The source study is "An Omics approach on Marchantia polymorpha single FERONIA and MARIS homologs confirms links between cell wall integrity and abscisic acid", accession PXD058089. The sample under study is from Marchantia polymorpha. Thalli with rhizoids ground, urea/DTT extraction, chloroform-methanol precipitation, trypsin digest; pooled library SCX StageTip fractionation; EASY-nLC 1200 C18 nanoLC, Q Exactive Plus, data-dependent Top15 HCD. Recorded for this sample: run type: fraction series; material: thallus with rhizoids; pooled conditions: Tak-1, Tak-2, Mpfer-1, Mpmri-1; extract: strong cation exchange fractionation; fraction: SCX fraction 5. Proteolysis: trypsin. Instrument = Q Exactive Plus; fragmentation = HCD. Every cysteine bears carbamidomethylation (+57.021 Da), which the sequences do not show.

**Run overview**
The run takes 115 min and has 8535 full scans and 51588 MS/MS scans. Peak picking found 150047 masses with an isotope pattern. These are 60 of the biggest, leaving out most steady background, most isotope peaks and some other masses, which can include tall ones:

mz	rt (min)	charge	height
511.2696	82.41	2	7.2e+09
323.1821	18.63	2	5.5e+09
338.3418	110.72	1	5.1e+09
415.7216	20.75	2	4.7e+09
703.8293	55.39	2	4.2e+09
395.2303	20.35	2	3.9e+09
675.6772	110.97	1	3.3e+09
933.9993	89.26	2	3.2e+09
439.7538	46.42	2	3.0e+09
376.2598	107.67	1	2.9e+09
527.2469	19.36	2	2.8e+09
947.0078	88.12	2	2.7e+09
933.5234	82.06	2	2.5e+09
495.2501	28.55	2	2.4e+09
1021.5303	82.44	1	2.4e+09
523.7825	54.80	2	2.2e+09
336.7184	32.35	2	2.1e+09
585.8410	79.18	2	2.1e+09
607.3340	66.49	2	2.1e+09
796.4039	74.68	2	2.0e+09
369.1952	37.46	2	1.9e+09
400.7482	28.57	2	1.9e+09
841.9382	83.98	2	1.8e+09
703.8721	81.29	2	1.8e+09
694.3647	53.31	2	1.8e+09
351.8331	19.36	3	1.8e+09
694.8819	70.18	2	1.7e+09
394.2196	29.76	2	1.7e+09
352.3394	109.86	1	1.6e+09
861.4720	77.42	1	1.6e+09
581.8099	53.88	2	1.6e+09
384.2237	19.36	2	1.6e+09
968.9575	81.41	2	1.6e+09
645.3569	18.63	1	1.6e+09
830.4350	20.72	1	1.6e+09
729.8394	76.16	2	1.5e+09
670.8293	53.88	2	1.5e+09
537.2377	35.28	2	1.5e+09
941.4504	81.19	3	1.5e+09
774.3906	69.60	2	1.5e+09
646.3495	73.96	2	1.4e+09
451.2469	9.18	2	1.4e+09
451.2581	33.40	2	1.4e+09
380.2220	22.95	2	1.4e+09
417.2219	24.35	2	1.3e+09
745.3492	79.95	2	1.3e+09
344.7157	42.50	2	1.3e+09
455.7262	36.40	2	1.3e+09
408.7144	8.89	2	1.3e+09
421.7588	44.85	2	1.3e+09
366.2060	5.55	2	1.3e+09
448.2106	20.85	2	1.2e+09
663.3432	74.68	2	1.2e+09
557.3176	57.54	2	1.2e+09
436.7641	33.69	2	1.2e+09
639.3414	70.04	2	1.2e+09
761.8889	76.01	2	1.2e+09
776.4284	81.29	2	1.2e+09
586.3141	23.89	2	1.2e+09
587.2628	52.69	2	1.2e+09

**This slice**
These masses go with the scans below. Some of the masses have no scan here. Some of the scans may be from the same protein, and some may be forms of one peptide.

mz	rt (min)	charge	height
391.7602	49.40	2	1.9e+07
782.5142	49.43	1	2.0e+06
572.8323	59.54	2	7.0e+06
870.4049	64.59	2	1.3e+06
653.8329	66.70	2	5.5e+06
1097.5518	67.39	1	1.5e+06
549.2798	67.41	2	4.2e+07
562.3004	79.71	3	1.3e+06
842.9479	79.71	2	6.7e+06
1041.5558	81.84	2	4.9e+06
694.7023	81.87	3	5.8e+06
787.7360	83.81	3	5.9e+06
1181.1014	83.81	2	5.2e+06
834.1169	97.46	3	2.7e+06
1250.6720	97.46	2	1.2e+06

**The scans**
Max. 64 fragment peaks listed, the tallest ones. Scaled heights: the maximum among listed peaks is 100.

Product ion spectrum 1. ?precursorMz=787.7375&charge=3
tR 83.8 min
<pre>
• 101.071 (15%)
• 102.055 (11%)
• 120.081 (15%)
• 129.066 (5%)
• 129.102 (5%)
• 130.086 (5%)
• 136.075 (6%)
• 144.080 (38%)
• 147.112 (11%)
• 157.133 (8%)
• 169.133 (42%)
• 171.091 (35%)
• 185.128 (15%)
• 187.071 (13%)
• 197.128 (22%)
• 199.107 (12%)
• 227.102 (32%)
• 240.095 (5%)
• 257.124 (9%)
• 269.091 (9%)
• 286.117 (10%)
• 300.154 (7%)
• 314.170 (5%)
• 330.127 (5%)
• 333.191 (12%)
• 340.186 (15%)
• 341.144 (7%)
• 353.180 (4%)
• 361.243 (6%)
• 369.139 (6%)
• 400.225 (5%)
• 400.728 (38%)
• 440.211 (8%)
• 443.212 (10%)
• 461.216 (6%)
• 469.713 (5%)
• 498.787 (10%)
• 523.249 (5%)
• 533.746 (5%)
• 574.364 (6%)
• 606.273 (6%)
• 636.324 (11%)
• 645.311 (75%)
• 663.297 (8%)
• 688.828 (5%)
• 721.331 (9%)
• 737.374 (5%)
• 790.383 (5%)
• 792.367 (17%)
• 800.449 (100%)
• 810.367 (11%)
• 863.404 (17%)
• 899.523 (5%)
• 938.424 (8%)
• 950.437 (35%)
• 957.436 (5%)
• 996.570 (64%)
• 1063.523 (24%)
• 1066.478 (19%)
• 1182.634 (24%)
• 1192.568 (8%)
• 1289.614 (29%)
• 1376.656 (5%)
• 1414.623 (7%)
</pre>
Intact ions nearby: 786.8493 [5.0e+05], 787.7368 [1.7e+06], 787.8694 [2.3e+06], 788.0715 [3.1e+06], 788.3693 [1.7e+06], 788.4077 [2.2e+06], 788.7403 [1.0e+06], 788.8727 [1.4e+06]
Proposed sequence: LAEEYGFQQIGEPVPENVTLK, 99%
Protein: Fatty acid desaturase domain-containing protein (AXG93_2278s1000, A0A176WI48)
Annotation: 800.449 y7, 996.570 y9, 169.133 PV-CO internal, 400.728 y7++, 227.102 EP internal, 1182.634 y11, 197.128 PV internal, 1066.478 b9, 120.081 Imm-F, 185.128 b2, 101.071 Imm-Q, 187.071 GE internal, 199.107 EP-CO internal, 102.055 Imm-E, 810.367 b7, 147.112 y1, 443.212 b4, 498.787 y9++, 257.124 QQ internal, 938.424 b8, 663.297 b6, 440.211 VPEN internal, 157.133 a2, 341.144 PEN internal, 300.154 IGE internal, 361.243 y3, 606.273 b5, 461.216 GFQQ internal, 136.075 Imm-Y, 899.523 y8, 314.170 b3, 129.102 y1-H2O, 330.127 AEE internal, 130.086 y1-NH3

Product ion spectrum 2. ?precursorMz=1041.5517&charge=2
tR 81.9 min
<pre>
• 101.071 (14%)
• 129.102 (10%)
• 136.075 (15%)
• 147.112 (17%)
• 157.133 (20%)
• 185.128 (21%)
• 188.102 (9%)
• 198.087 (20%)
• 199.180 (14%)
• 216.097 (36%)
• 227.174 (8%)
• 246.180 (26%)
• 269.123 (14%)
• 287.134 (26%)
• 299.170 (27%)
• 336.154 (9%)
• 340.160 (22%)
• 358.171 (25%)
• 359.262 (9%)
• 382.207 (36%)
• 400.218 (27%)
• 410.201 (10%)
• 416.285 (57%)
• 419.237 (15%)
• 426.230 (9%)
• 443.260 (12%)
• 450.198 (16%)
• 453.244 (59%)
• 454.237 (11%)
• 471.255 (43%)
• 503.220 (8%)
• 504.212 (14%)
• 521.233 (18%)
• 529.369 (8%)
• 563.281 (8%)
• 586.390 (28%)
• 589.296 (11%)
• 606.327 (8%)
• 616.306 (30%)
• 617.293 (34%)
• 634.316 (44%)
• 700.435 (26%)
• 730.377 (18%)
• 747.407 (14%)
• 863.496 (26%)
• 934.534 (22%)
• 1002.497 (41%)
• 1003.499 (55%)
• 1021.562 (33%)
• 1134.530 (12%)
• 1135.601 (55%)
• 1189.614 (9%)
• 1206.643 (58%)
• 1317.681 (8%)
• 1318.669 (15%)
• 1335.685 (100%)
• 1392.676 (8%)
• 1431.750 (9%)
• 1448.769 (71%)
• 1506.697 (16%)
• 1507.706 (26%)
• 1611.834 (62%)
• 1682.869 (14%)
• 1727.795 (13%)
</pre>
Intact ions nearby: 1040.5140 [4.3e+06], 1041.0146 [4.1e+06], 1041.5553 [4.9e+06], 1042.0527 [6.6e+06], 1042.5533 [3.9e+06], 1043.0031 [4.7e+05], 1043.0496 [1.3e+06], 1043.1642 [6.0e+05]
Proposed sequence: AINTAYIEANSAYNGIGIVK, 99%
Protein: ATP-dependent 6-phosphofructokinase (PFK, A0A176VE92)
Annotation: 1335.685 y13, 1448.769 y14, 1611.834 y15, 453.244 b5-H2O, 1206.643 y12, 416.285 y4, 1135.601 y11, 634.316 b6, 471.255 b5, 216.097 NT internal, 382.207 b4-H2O, 617.293 b6-NH3, 1021.562 y10, 616.306 b6-H2O, 586.390 y6, 299.170 b3, 400.218 b4, 246.180 y2, 700.435 y7, 863.496 y8, 287.134 NTA internal, 934.534 y9, 185.128 b2, 157.133 a2, 198.087 NT-H2O internal, 730.377 b7-NH3, 147.112 y1, 450.198 NTAY internal, 136.075 Imm-Y, 1318.669 y13-NH3, 1682.869 y16, 747.407 b7, 269.123 NTA-H2O internal, 443.260 a5, 129.102 y1-H2O, 336.154 TAY internal, 1189.614 y12-NH3, 1431.750 y14-NH3, 359.262 y3, 188.102 NT-CO internal, 529.369 y5, 1317.681 y13-H2O

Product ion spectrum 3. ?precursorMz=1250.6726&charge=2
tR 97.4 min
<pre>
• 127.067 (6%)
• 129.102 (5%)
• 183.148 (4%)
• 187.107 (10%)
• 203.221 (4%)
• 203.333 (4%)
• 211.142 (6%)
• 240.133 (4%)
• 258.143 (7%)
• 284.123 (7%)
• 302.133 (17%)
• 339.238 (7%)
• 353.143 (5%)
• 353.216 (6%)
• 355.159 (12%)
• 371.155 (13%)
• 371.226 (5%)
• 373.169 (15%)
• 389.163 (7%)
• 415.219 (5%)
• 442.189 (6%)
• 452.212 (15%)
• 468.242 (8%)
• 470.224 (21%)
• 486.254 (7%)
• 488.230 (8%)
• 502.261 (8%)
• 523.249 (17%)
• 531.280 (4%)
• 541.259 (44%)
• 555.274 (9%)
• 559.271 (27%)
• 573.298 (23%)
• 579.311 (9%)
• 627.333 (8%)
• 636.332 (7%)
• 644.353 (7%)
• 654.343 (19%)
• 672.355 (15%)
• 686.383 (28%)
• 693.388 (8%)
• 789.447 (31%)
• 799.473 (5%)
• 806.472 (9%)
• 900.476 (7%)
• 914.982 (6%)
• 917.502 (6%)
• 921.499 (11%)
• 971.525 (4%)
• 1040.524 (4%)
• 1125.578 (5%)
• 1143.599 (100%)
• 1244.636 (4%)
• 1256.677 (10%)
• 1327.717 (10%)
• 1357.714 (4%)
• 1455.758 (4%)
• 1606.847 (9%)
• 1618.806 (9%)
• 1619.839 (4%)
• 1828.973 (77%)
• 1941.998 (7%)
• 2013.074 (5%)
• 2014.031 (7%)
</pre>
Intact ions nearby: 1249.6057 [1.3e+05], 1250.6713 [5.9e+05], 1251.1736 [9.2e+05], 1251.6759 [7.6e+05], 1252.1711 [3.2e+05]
Proposed sequence: SVDSVALPIYQAIPEQPLKLDGF, 99%
Protein: Ribosomal L1 domain-containing protein 1 (Mp_1g11260, A0AAF6ANY6)
Annotation: 1143.599 y10, 1828.973 y16, 541.259 b6-H2O, 789.447 y7, 686.383 PIYQAI internal, 559.271 b6, 573.298 PIYQA internal, 470.224 b5-H2O, 654.343 b7-H2O, 302.133 b3, 373.169 DSVA internal, 452.212 PEQP internal, 672.355 b7, 371.155 b4-H2O, 355.159 PEQ internal, 1327.717 y12, 1256.677 y11, 187.107 b2, 579.311 y5, 1618.806 y14, 693.388 PEQPLK internal, 488.230 b5, 468.242 IPEQ internal, 502.261 PIYQ internal, 258.143 SVA internal, 389.163 b4, 644.353 a7, 900.476 y8-NH3, 284.123 b3-H2O, 339.238 PLK internal, 914.982 y16++, 917.502 y8, 211.142 LP internal, 2013.074 y18, 1125.578 y10-H2O, 371.226 SVAL internal, 1455.758 y13, 1357.714 b13, 183.148 LP-CO internal, 1244.636 b12, 240.133 SVA-H2O internal, 971.525 y17++

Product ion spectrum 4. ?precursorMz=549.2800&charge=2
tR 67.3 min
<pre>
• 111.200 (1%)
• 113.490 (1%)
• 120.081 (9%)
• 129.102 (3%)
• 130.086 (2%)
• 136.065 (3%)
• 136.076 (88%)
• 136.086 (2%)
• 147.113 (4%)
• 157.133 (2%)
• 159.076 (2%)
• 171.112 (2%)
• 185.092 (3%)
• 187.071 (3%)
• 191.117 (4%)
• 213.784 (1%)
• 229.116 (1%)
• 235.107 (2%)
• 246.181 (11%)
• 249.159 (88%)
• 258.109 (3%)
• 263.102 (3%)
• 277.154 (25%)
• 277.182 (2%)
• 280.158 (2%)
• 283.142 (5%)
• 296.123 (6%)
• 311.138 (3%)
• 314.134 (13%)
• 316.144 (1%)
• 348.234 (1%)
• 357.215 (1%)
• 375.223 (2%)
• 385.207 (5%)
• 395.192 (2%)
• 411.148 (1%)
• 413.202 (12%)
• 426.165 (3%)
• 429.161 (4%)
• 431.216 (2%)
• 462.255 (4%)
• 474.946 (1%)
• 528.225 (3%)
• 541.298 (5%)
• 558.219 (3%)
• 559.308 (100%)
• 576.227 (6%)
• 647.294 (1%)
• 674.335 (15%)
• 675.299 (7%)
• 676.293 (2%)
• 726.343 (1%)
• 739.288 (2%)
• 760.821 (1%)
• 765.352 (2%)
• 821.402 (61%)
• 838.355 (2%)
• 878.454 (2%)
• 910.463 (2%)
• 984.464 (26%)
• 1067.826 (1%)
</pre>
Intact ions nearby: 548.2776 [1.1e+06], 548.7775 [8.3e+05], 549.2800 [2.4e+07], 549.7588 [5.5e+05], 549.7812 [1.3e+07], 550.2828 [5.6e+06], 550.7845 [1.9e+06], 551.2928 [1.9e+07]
Proposed sequence: IYFDPSEVK, 99%
Protein: ATP-dependent 6-phosphofructokinase (PFK, A0A176VE92)
Annotation: 559.308 y5, 249.159 a2, 136.076 Imm-Y, 821.402 y7, 984.464 y8, 277.154 b2, 674.335 y6, 314.134 PSE internal, 413.202 PSEV internal, 246.181 y2, 120.081 Imm-F, 296.123 PSE-H2O internal, 283.142 YF-CO internal, 541.298 y5-H2O, 147.113 y1, 462.255 y4, 429.161 DPSE internal, 263.102 FD internal, 426.165 YFD internal, 311.138 YF internal, 129.102 y1-H2O, 185.092 PS internal, 130.086 y1-NH3, 235.107 FD-CO internal, 375.223 y3, 280.158 y5++, 229.116 EV internal, 357.215 y3-H2O

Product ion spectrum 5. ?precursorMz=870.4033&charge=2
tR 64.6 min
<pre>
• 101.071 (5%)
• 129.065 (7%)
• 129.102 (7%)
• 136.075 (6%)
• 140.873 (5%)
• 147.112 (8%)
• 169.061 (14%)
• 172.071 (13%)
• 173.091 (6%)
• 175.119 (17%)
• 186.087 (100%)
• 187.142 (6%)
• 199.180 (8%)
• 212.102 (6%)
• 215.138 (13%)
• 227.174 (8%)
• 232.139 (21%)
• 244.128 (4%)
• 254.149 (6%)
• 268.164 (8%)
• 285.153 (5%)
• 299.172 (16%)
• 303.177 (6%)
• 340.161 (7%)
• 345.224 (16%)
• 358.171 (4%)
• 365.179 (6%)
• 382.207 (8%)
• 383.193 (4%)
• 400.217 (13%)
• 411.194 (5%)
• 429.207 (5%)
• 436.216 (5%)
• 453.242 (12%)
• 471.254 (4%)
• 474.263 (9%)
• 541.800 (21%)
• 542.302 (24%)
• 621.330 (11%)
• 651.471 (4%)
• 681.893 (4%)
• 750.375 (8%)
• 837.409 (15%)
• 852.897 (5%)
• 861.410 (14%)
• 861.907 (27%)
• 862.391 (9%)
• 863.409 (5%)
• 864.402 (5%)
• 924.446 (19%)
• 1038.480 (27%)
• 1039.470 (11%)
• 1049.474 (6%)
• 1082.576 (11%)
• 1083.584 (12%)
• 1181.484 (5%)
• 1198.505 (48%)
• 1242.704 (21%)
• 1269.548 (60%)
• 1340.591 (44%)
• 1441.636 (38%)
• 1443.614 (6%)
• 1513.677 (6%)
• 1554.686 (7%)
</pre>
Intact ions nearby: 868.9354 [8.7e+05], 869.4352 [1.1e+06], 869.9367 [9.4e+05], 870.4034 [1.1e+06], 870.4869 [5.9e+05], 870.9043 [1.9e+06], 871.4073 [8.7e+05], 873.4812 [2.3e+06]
Proposed sequence: GQITAACNSSEFELGR, 99%
Protein: Ribosomal L1 domain-containing protein 1 (Mp_1g11260, A0AAF6ANY6)
Annotation: 186.087 b2, 1269.548 y11, 1198.505 y10, 1340.591 y12, 1441.636 y13, 1038.480 y9, 232.139 y2, 924.446 y8, 175.119 y1, 299.172 b3, 345.224 y3, 837.409 y7, 169.061 b2-NH3, 400.217 b4, 215.138 IT internal, 453.242 b5-H2O, 621.330 y5, 474.263 y4, 382.207 b4-H2O, 750.375 y6, 173.091 TA internal, 187.142 IT-CO internal, 101.071 Imm-Q, 1181.484 y10-NH3, 383.193 b4-NH3, 244.128 TAA internal, 471.254 b5

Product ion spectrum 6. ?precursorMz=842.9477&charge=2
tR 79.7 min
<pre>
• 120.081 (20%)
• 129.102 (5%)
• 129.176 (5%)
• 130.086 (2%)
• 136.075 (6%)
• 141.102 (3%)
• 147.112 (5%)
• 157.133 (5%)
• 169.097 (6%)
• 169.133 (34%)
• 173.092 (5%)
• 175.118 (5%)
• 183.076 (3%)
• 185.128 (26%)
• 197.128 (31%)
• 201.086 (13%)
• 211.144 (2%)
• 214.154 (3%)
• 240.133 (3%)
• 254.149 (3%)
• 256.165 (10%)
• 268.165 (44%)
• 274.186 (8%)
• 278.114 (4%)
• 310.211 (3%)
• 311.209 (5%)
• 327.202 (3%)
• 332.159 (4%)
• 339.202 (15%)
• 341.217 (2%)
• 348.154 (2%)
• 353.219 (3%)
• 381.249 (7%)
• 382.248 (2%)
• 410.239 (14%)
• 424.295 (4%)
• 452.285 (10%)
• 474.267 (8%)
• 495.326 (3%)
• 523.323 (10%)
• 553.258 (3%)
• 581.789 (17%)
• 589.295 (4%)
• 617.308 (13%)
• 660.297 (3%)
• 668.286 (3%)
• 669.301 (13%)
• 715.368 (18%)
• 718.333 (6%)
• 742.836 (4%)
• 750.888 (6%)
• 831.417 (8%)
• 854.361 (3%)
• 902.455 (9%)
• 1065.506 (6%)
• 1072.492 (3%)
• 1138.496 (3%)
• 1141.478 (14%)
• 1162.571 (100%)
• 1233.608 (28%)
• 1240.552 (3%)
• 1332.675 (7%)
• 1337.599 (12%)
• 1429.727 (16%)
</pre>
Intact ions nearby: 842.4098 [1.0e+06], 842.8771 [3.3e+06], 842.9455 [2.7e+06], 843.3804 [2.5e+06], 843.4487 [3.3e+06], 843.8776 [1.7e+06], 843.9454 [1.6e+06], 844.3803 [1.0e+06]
Proposed sequence: IAAPVAPYALEDAEVR, 99%
Protein: Fatty acid desaturase domain-containing protein (AXG93_2278s1000, A0A176WI48)
Annotation: 1162.571 y10, 268.165 APV internal, 169.133 PV-CO internal, 197.128 PV internal, 1233.608 y11, 185.128 b2, 715.368 y13++, 581.789 y10++, 1429.727 y13, 339.202 AAPV internal, 617.308 y11++, 201.086 AE internal, 452.285 b5, 523.323 b6, 256.165 b3, 902.455 y8, 474.267 y4, 274.186 y2, 831.417 y7, 1332.675 y12, 169.097 AP internal, 718.333 y6, 136.075 Imm-Y, 750.888 y14++, 175.118 y1, 157.133 a2, 173.092 AE-CO internal, 589.295 y5, 332.159 APY internal, 495.326 a6, 353.219 b4, 240.133 AAP internal, 183.076 AE-H2O internal, 141.102 AP-CO internal

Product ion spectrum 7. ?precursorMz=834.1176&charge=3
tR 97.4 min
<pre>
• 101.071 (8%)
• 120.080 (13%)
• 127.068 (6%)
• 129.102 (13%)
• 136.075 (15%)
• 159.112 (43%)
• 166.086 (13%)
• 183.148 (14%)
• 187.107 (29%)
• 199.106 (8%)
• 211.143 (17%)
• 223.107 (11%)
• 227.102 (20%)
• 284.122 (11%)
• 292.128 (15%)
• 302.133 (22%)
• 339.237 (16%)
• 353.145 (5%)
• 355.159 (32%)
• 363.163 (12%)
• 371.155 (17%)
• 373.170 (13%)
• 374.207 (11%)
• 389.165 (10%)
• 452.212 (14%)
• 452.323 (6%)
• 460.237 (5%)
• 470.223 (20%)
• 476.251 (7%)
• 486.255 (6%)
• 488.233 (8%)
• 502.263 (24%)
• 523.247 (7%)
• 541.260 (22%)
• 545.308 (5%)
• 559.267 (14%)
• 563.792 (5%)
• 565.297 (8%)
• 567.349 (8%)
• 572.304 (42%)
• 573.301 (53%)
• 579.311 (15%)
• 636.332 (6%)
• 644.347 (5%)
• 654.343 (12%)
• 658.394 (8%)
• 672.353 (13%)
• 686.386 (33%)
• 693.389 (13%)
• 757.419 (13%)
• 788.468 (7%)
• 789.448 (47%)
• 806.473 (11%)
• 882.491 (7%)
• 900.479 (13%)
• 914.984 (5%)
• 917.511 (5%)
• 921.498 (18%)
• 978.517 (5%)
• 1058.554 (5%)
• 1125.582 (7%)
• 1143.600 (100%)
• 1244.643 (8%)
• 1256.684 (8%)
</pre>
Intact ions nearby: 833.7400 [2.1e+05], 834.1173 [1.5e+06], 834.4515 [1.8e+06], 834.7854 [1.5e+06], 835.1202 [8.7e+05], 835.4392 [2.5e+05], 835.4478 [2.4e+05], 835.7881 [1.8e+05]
The same neutral mass as scan 3, at another charge and at about the same time. The peaks in common include that scan's b7, b12, y5, y7, y8, y10, y11 and y16++.
Proposed sequence: SVDSVALPIYQAIPEQPLKLDGF, 99%
Protein: Ribosomal L1 domain-containing protein 1 (Mp_1g11260, A0AAF6ANY6)
Annotation: 1143.600 y10, 573.301 PIYQA internal, 789.448 y7, 159.112 a2, 572.304 y10++, 686.386 PIYQAI internal, 355.159 PEQ internal, 187.107 b2, 502.263 PIYQ internal, 302.133 b3, 541.260 b6-H2O, 227.102 PE internal, 470.223 b5-H2O, 211.143 LP internal, 371.155 b4-H2O, 339.237 PLK internal, 579.311 y5, 136.075 Imm-Y, 292.128 YQ internal, 559.267 b6, 452.212 PEQP internal, 183.148 LP-CO internal, 693.389 PEQPLK internal, 373.170 DSVA internal, 900.479 y8-NH3, 166.086 y1, 672.353 b7, 120.080 Imm-F, 654.343 b7-H2O, 363.163 YQA internal, 284.122 b3-H2O, 223.107 y2, 374.207 PIY internal, 389.165 b4, 199.106 PE-CO internal, 1256.684 y11, 565.297 PEQPL internal, 101.071 Imm-Q, 488.233 b5, 567.349 PLKLD internal, 1244.643 b12, 882.491 b9, 476.251 IYQA internal, 1125.582 y10-H2O, 452.323 PLKL internal, 917.511 y8, 460.237 a5, 563.792 y10-NH3++, 914.984 y16++

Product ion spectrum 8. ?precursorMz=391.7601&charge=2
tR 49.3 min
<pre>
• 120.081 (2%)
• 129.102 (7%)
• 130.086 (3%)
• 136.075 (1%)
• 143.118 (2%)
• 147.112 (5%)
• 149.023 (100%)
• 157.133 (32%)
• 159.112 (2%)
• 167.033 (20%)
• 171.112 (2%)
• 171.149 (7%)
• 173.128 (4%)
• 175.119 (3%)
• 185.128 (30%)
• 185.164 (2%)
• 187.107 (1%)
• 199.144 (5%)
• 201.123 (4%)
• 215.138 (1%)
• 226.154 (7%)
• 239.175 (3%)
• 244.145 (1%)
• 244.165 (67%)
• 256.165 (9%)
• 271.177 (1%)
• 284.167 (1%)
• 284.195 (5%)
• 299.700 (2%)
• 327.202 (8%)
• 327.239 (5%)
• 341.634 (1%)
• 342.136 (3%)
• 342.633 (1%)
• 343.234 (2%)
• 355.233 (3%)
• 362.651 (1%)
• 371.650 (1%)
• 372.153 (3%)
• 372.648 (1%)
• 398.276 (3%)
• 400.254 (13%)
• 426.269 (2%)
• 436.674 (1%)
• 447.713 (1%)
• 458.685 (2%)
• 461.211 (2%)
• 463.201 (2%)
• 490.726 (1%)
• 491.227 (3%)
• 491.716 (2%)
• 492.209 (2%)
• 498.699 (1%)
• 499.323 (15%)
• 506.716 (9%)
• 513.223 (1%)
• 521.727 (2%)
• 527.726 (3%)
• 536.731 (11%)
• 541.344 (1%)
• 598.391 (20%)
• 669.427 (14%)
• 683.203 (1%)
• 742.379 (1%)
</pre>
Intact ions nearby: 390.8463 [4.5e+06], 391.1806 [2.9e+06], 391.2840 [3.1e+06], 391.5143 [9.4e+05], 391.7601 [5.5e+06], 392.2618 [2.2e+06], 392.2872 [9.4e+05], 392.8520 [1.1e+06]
Proposed sequence: LAVVGVPK, 99%
Protein: ATP-dependent 6-phosphofructokinase (PFK, A0A176VE92)
Annotation: 244.165 y2, 157.133 a2, 185.128 b2, 598.391 y6, 499.323 y5, 669.427 y7, 400.254 y4, 256.165 VVG internal, 327.202 AVVG internal, 129.102 y1-H2O, 171.149 VV-CO internal, 226.154 y2-H2O, 199.144 VV internal, 284.195 b3, 147.112 y1, 355.233 VVGV internal, 130.086 y1-NH3, 143.118 AV-CO internal, 171.112 AV internal, 343.234 y3, 299.700 y6++

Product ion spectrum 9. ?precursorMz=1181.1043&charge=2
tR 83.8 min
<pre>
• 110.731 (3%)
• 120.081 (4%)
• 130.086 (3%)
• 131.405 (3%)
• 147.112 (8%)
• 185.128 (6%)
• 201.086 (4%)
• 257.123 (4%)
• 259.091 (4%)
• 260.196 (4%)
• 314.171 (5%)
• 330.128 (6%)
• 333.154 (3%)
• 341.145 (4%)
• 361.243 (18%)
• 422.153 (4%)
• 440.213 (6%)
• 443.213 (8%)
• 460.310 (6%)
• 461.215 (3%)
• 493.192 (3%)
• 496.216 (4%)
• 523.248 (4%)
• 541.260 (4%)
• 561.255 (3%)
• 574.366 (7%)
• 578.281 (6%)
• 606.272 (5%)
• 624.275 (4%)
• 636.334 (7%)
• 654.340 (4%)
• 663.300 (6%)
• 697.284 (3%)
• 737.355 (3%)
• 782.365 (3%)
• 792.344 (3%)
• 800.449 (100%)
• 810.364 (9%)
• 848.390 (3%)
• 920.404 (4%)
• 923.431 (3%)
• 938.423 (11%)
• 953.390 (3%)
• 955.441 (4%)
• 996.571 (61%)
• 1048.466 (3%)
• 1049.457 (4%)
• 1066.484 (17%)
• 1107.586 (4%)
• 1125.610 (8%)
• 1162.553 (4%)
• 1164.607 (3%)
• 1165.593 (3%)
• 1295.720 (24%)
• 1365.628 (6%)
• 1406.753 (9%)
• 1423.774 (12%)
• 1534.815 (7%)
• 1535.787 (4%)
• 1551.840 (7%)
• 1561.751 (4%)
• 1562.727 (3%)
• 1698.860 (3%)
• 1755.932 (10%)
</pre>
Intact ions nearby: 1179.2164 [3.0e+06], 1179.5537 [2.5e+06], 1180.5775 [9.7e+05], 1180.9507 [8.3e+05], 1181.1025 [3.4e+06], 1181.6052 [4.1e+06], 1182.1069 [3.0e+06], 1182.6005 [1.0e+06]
The same neutral mass as scan 1, in a different charge state and at about the same time. Recurring here: that scan's b6, b7, b8, b9, y1, y3, y7 and y9.
Proposed sequence: LAEEYGFQQIGEPVPENVTLK, 99%
Protein: Fatty acid desaturase domain-containing protein (AXG93_2278s1000, A0A176WI48)
Annotation: 800.449 y7, 996.571 y9, 1295.720 y12, 361.243 y3, 1066.484 b9, 1423.774 y13, 938.423 b8, 1755.932 y16, 810.364 b7, 1406.753 y13-NH3, 1125.610 y10, 443.213 b4, 147.112 y1, 1534.815 y14-NH3, 1551.840 y14, 636.334 PVPENV internal, 440.213 VPEN internal, 460.310 y4, 1365.628 b12, 185.128 b2, 663.300 b6, 578.281 a5, 330.128 AEE internal, 314.171 b3, 606.272 b5, 1561.751 b14, 496.216 YGFQ internal, 201.086 AE internal, 341.145 PEN internal, 120.081 Imm-F, 257.123 QQ internal, 654.340 PENVTL internal, 260.196 y2, 920.404 b8-H2O, 259.091 EE internal, 1049.457 b9-NH3, 422.153 EEY internal, 541.260 PENVT internal, 130.086 y1-NH3, 1048.466 b9-H2O, 782.365 a7, 333.154 GFQ internal, 493.192 AEEY internal, 461.215 GFQQ internal

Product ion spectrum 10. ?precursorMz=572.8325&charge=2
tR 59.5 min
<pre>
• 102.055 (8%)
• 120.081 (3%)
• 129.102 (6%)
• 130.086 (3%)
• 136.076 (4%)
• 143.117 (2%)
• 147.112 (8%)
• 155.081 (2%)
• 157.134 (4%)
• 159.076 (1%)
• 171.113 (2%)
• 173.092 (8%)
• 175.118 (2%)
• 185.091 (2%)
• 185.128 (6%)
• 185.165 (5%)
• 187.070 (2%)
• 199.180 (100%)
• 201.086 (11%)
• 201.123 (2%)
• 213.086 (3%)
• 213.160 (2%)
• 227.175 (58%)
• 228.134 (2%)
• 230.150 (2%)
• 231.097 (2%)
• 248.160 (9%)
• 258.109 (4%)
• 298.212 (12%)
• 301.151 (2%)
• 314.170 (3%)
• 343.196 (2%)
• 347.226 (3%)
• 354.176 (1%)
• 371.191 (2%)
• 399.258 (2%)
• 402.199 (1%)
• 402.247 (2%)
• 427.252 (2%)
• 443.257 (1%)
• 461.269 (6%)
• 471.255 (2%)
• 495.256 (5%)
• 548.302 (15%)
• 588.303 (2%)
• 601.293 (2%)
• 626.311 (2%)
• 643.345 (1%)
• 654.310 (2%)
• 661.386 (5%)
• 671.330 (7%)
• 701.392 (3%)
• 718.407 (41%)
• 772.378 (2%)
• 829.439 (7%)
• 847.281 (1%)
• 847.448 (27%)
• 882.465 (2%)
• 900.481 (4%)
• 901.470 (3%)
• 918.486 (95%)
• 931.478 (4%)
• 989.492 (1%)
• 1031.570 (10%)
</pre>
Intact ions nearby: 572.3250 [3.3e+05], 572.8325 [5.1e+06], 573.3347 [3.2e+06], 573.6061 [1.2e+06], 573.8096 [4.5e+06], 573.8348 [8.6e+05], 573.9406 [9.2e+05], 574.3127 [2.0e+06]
Proposed sequence: LLAEGLSNVTK, 99%
Protein: Ribosomal L1 domain-containing protein 1 (Mp_1g11260, A0AAF6ANY6)
Annotation: 199.180 a2, 918.486 y9, 227.175 b2, 718.407 y7, 847.448 y8, 548.302 y5, 298.212 b3, 201.086 AE internal, 1031.570 y10, 248.160 y2, 147.112 y1, 102.055 Imm-E, 173.092 AE-CO internal, 829.439 y8-H2O, 461.269 y4, 185.128 LA internal, 129.102 y1-H2O, 661.386 y6, 157.134 LA-CO internal, 258.109 AEG internal, 900.481 y9-H2O, 347.226 y3, 314.170 LAE internal, 130.086 y1-NH3, 399.258 a4, 143.117 GL-CO internal, 201.123 LS internal, 171.113 GL internal, 371.191 LAEG internal, 230.150 y2-H2O, 187.070 EG internal, 301.151 SNV internal, 427.252 b4, 159.076 EG-CO internal, 443.257 y4-H2O, 402.199 SNVT internal

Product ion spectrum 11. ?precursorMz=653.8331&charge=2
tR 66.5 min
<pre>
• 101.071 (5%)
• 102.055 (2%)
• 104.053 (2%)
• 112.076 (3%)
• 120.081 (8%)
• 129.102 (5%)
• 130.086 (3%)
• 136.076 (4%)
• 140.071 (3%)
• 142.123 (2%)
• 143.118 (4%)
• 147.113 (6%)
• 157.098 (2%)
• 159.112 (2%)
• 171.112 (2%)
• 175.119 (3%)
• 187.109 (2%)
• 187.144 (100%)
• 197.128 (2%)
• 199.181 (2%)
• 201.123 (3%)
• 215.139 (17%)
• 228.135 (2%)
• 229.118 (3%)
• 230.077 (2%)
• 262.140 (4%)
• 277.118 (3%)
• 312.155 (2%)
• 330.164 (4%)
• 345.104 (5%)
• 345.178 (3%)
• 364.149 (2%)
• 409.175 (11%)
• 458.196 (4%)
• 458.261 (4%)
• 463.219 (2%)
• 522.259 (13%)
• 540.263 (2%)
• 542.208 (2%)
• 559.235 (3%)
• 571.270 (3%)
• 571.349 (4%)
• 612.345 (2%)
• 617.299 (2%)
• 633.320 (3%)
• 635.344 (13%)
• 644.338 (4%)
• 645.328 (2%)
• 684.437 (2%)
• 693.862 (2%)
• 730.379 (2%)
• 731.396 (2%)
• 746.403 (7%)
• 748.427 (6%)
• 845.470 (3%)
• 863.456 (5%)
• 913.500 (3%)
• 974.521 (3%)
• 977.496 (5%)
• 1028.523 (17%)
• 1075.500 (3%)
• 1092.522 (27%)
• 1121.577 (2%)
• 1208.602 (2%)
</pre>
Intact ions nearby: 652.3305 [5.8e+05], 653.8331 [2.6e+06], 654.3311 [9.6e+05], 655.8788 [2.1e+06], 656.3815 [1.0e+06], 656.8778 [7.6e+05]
Proposed sequence: TIDNDILLM(ox)DK, 99%
Protein: ATP-dependent 6-phosphofructokinase (PFK, A0A176VE92)
Annotation: 187.144 a2, 1092.522 y9, 215.139 b2, 1028.523 y9-CH4SO, 522.259 y4, 635.344 y5, 409.175 y3, 147.113 y1, 748.427 y6, 977.496 y8, 345.104 DND internal, 129.102 y1-H2O, 863.456 y7, 262.140 y2, 458.261 y4-CH4SO, 330.164 b3, 913.500 y8-CH4SO, 1075.500 y9-NH3, 201.123 ID-CO internal, 345.178 y3-CH4SO, 559.235 b5, 130.086 y1-NH3, 229.118 ID internal, 542.208 b5-NH3, 312.155 b3-H2O, 230.077 DN internal, 104.053 Imm-M, 731.396 y6-NH3, 197.128 b2-H2O

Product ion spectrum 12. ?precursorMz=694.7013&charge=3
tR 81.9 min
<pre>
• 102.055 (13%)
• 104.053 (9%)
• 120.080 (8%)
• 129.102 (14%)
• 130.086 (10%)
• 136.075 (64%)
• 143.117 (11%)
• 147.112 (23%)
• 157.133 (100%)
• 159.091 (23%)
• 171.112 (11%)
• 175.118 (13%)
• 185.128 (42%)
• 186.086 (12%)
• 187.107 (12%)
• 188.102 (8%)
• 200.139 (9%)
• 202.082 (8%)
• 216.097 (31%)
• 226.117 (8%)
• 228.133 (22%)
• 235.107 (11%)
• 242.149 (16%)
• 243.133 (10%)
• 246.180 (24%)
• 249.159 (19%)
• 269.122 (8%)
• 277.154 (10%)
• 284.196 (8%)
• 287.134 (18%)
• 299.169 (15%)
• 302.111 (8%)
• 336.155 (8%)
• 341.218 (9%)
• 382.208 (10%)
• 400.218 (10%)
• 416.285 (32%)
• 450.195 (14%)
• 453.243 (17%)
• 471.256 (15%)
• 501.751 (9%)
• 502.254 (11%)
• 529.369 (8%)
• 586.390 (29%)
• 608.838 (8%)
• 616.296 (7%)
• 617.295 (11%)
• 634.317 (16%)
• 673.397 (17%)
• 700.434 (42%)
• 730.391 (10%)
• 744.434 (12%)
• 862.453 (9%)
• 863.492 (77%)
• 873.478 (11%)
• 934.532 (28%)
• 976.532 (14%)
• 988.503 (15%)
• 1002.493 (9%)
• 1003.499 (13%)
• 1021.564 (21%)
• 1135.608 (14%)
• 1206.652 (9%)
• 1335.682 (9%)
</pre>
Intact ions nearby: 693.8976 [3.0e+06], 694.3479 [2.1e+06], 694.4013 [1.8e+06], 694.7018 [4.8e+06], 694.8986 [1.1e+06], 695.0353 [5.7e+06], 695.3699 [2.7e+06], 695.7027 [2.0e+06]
Same neutral mass as scan 2, at another charge and at about the same time. The peaks in common include that scan's y6, y7, y8, y9, y10, y11, y12 and y13.
Proposed sequence: AINTAYIEANSAYNGIGIVK, 99%
Protein: ATP-dependent 6-phosphofructokinase (PFK, A0A176VE92)
Annotation: 157.133 a2, 863.492 y8, 136.075 Imm-Y, 700.434 y7, 185.128 b2, 416.285 y4, 216.097 NT internal, 586.390 y6, 934.532 y9, 246.180 y2, 147.112 y1, 228.133 IN internal, 1021.564 y10, 249.159 YI-CO internal, 287.134 NTA internal, 453.243 b5-H2O, 634.317 b6, 299.169 b3, 471.256 b5, 129.102 y1-H2O, 450.195 NTAY internal, 1135.608 y11, 102.055 Imm-E, 186.086 AN internal, 235.107 AY internal, 617.295 b6-NH3, 171.112 GI internal, 143.117 GI-CO internal, 243.133 IE internal, 277.154 YI internal, 400.218 b4, 130.086 y1-NH3, 382.208 b4-H2O, 1335.682 y13, 200.139 IN-CO internal, 341.218 GIGI internal, 1206.652 y12, 269.122 NTA-H2O internal, 284.196 IGI internal, 336.155 TAY internal, 188.102 NT-CO internal, 529.369 y5, 202.082 NS internal

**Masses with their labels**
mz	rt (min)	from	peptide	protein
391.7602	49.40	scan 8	LAVVGVPK	PFK
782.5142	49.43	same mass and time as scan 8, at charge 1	LAVVGVPK	PFK
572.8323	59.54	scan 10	LLAEGLSNVTK	Ribosomal L1 domain-containing protein 1 (A0AAF6ANY6)
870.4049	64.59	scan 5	GQITAACNSSEFELGR	Ribosomal L1 domain-containing protein 1 (A0AAF6ANY6)
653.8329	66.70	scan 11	TIDNDILLM(ox)DK	PFK
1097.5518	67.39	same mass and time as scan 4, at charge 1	IYFDPSEVK	PFK
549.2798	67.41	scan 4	IYFDPSEVK	PFK
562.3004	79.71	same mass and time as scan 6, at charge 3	IAAPVAPYALEDAEVR	Fatty acid desaturase domain-containing protein (A0A176WI48)
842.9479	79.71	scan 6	IAAPVAPYALEDAEVR	Fatty acid desaturase domain-containing protein (A0A176WI48)
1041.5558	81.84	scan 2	AINTAYIEANSAYNGIGIVK	PFK
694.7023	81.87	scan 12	AINTAYIEANSAYNGIGIVK	PFK
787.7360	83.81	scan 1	LAEEYGFQQIGEPVPENVTLK	Fatty acid desaturase domain-containing protein (A0A176WI48)
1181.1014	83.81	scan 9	LAEEYGFQQIGEPVPENVTLK	Fatty acid desaturase domain-containing protein (A0A176WI48)
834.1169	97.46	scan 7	SVDSVALPIYQAIPEQPLKLDGF	Ribosomal L1 domain-containing protein 1 (A0AAF6ANY6)
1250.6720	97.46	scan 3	SVDSVALPIYQAIPEQPLKLDGF	Ribosomal L1 domain-containing protein 1 (A0AAF6ANY6)

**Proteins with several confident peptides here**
- Scans 1, 6 and 9: 2 peptides of Fatty acid desaturase domain-containing protein (AXG93_2278s1000, A0A176WI48). These scans cover residues 83-98 and 101-121 of its 461 residues.
- Scans 2, 4, 8, 11 and 12: 4 peptides of ATP-dependent 6-phosphofructokinase (PFK, A0A176VE92). These scans cover residues 186-194, 312-330 and 344-363 of its 554 residues.
- Scans 3, 5, 7 and 10: 3 peptides of Ribosomal L1 domain-containing protein 1 (Mp_1g11260, A0AAF6ANY6). These scans cover residues 94-104, 168-183 and 230-252 of its 252 residues.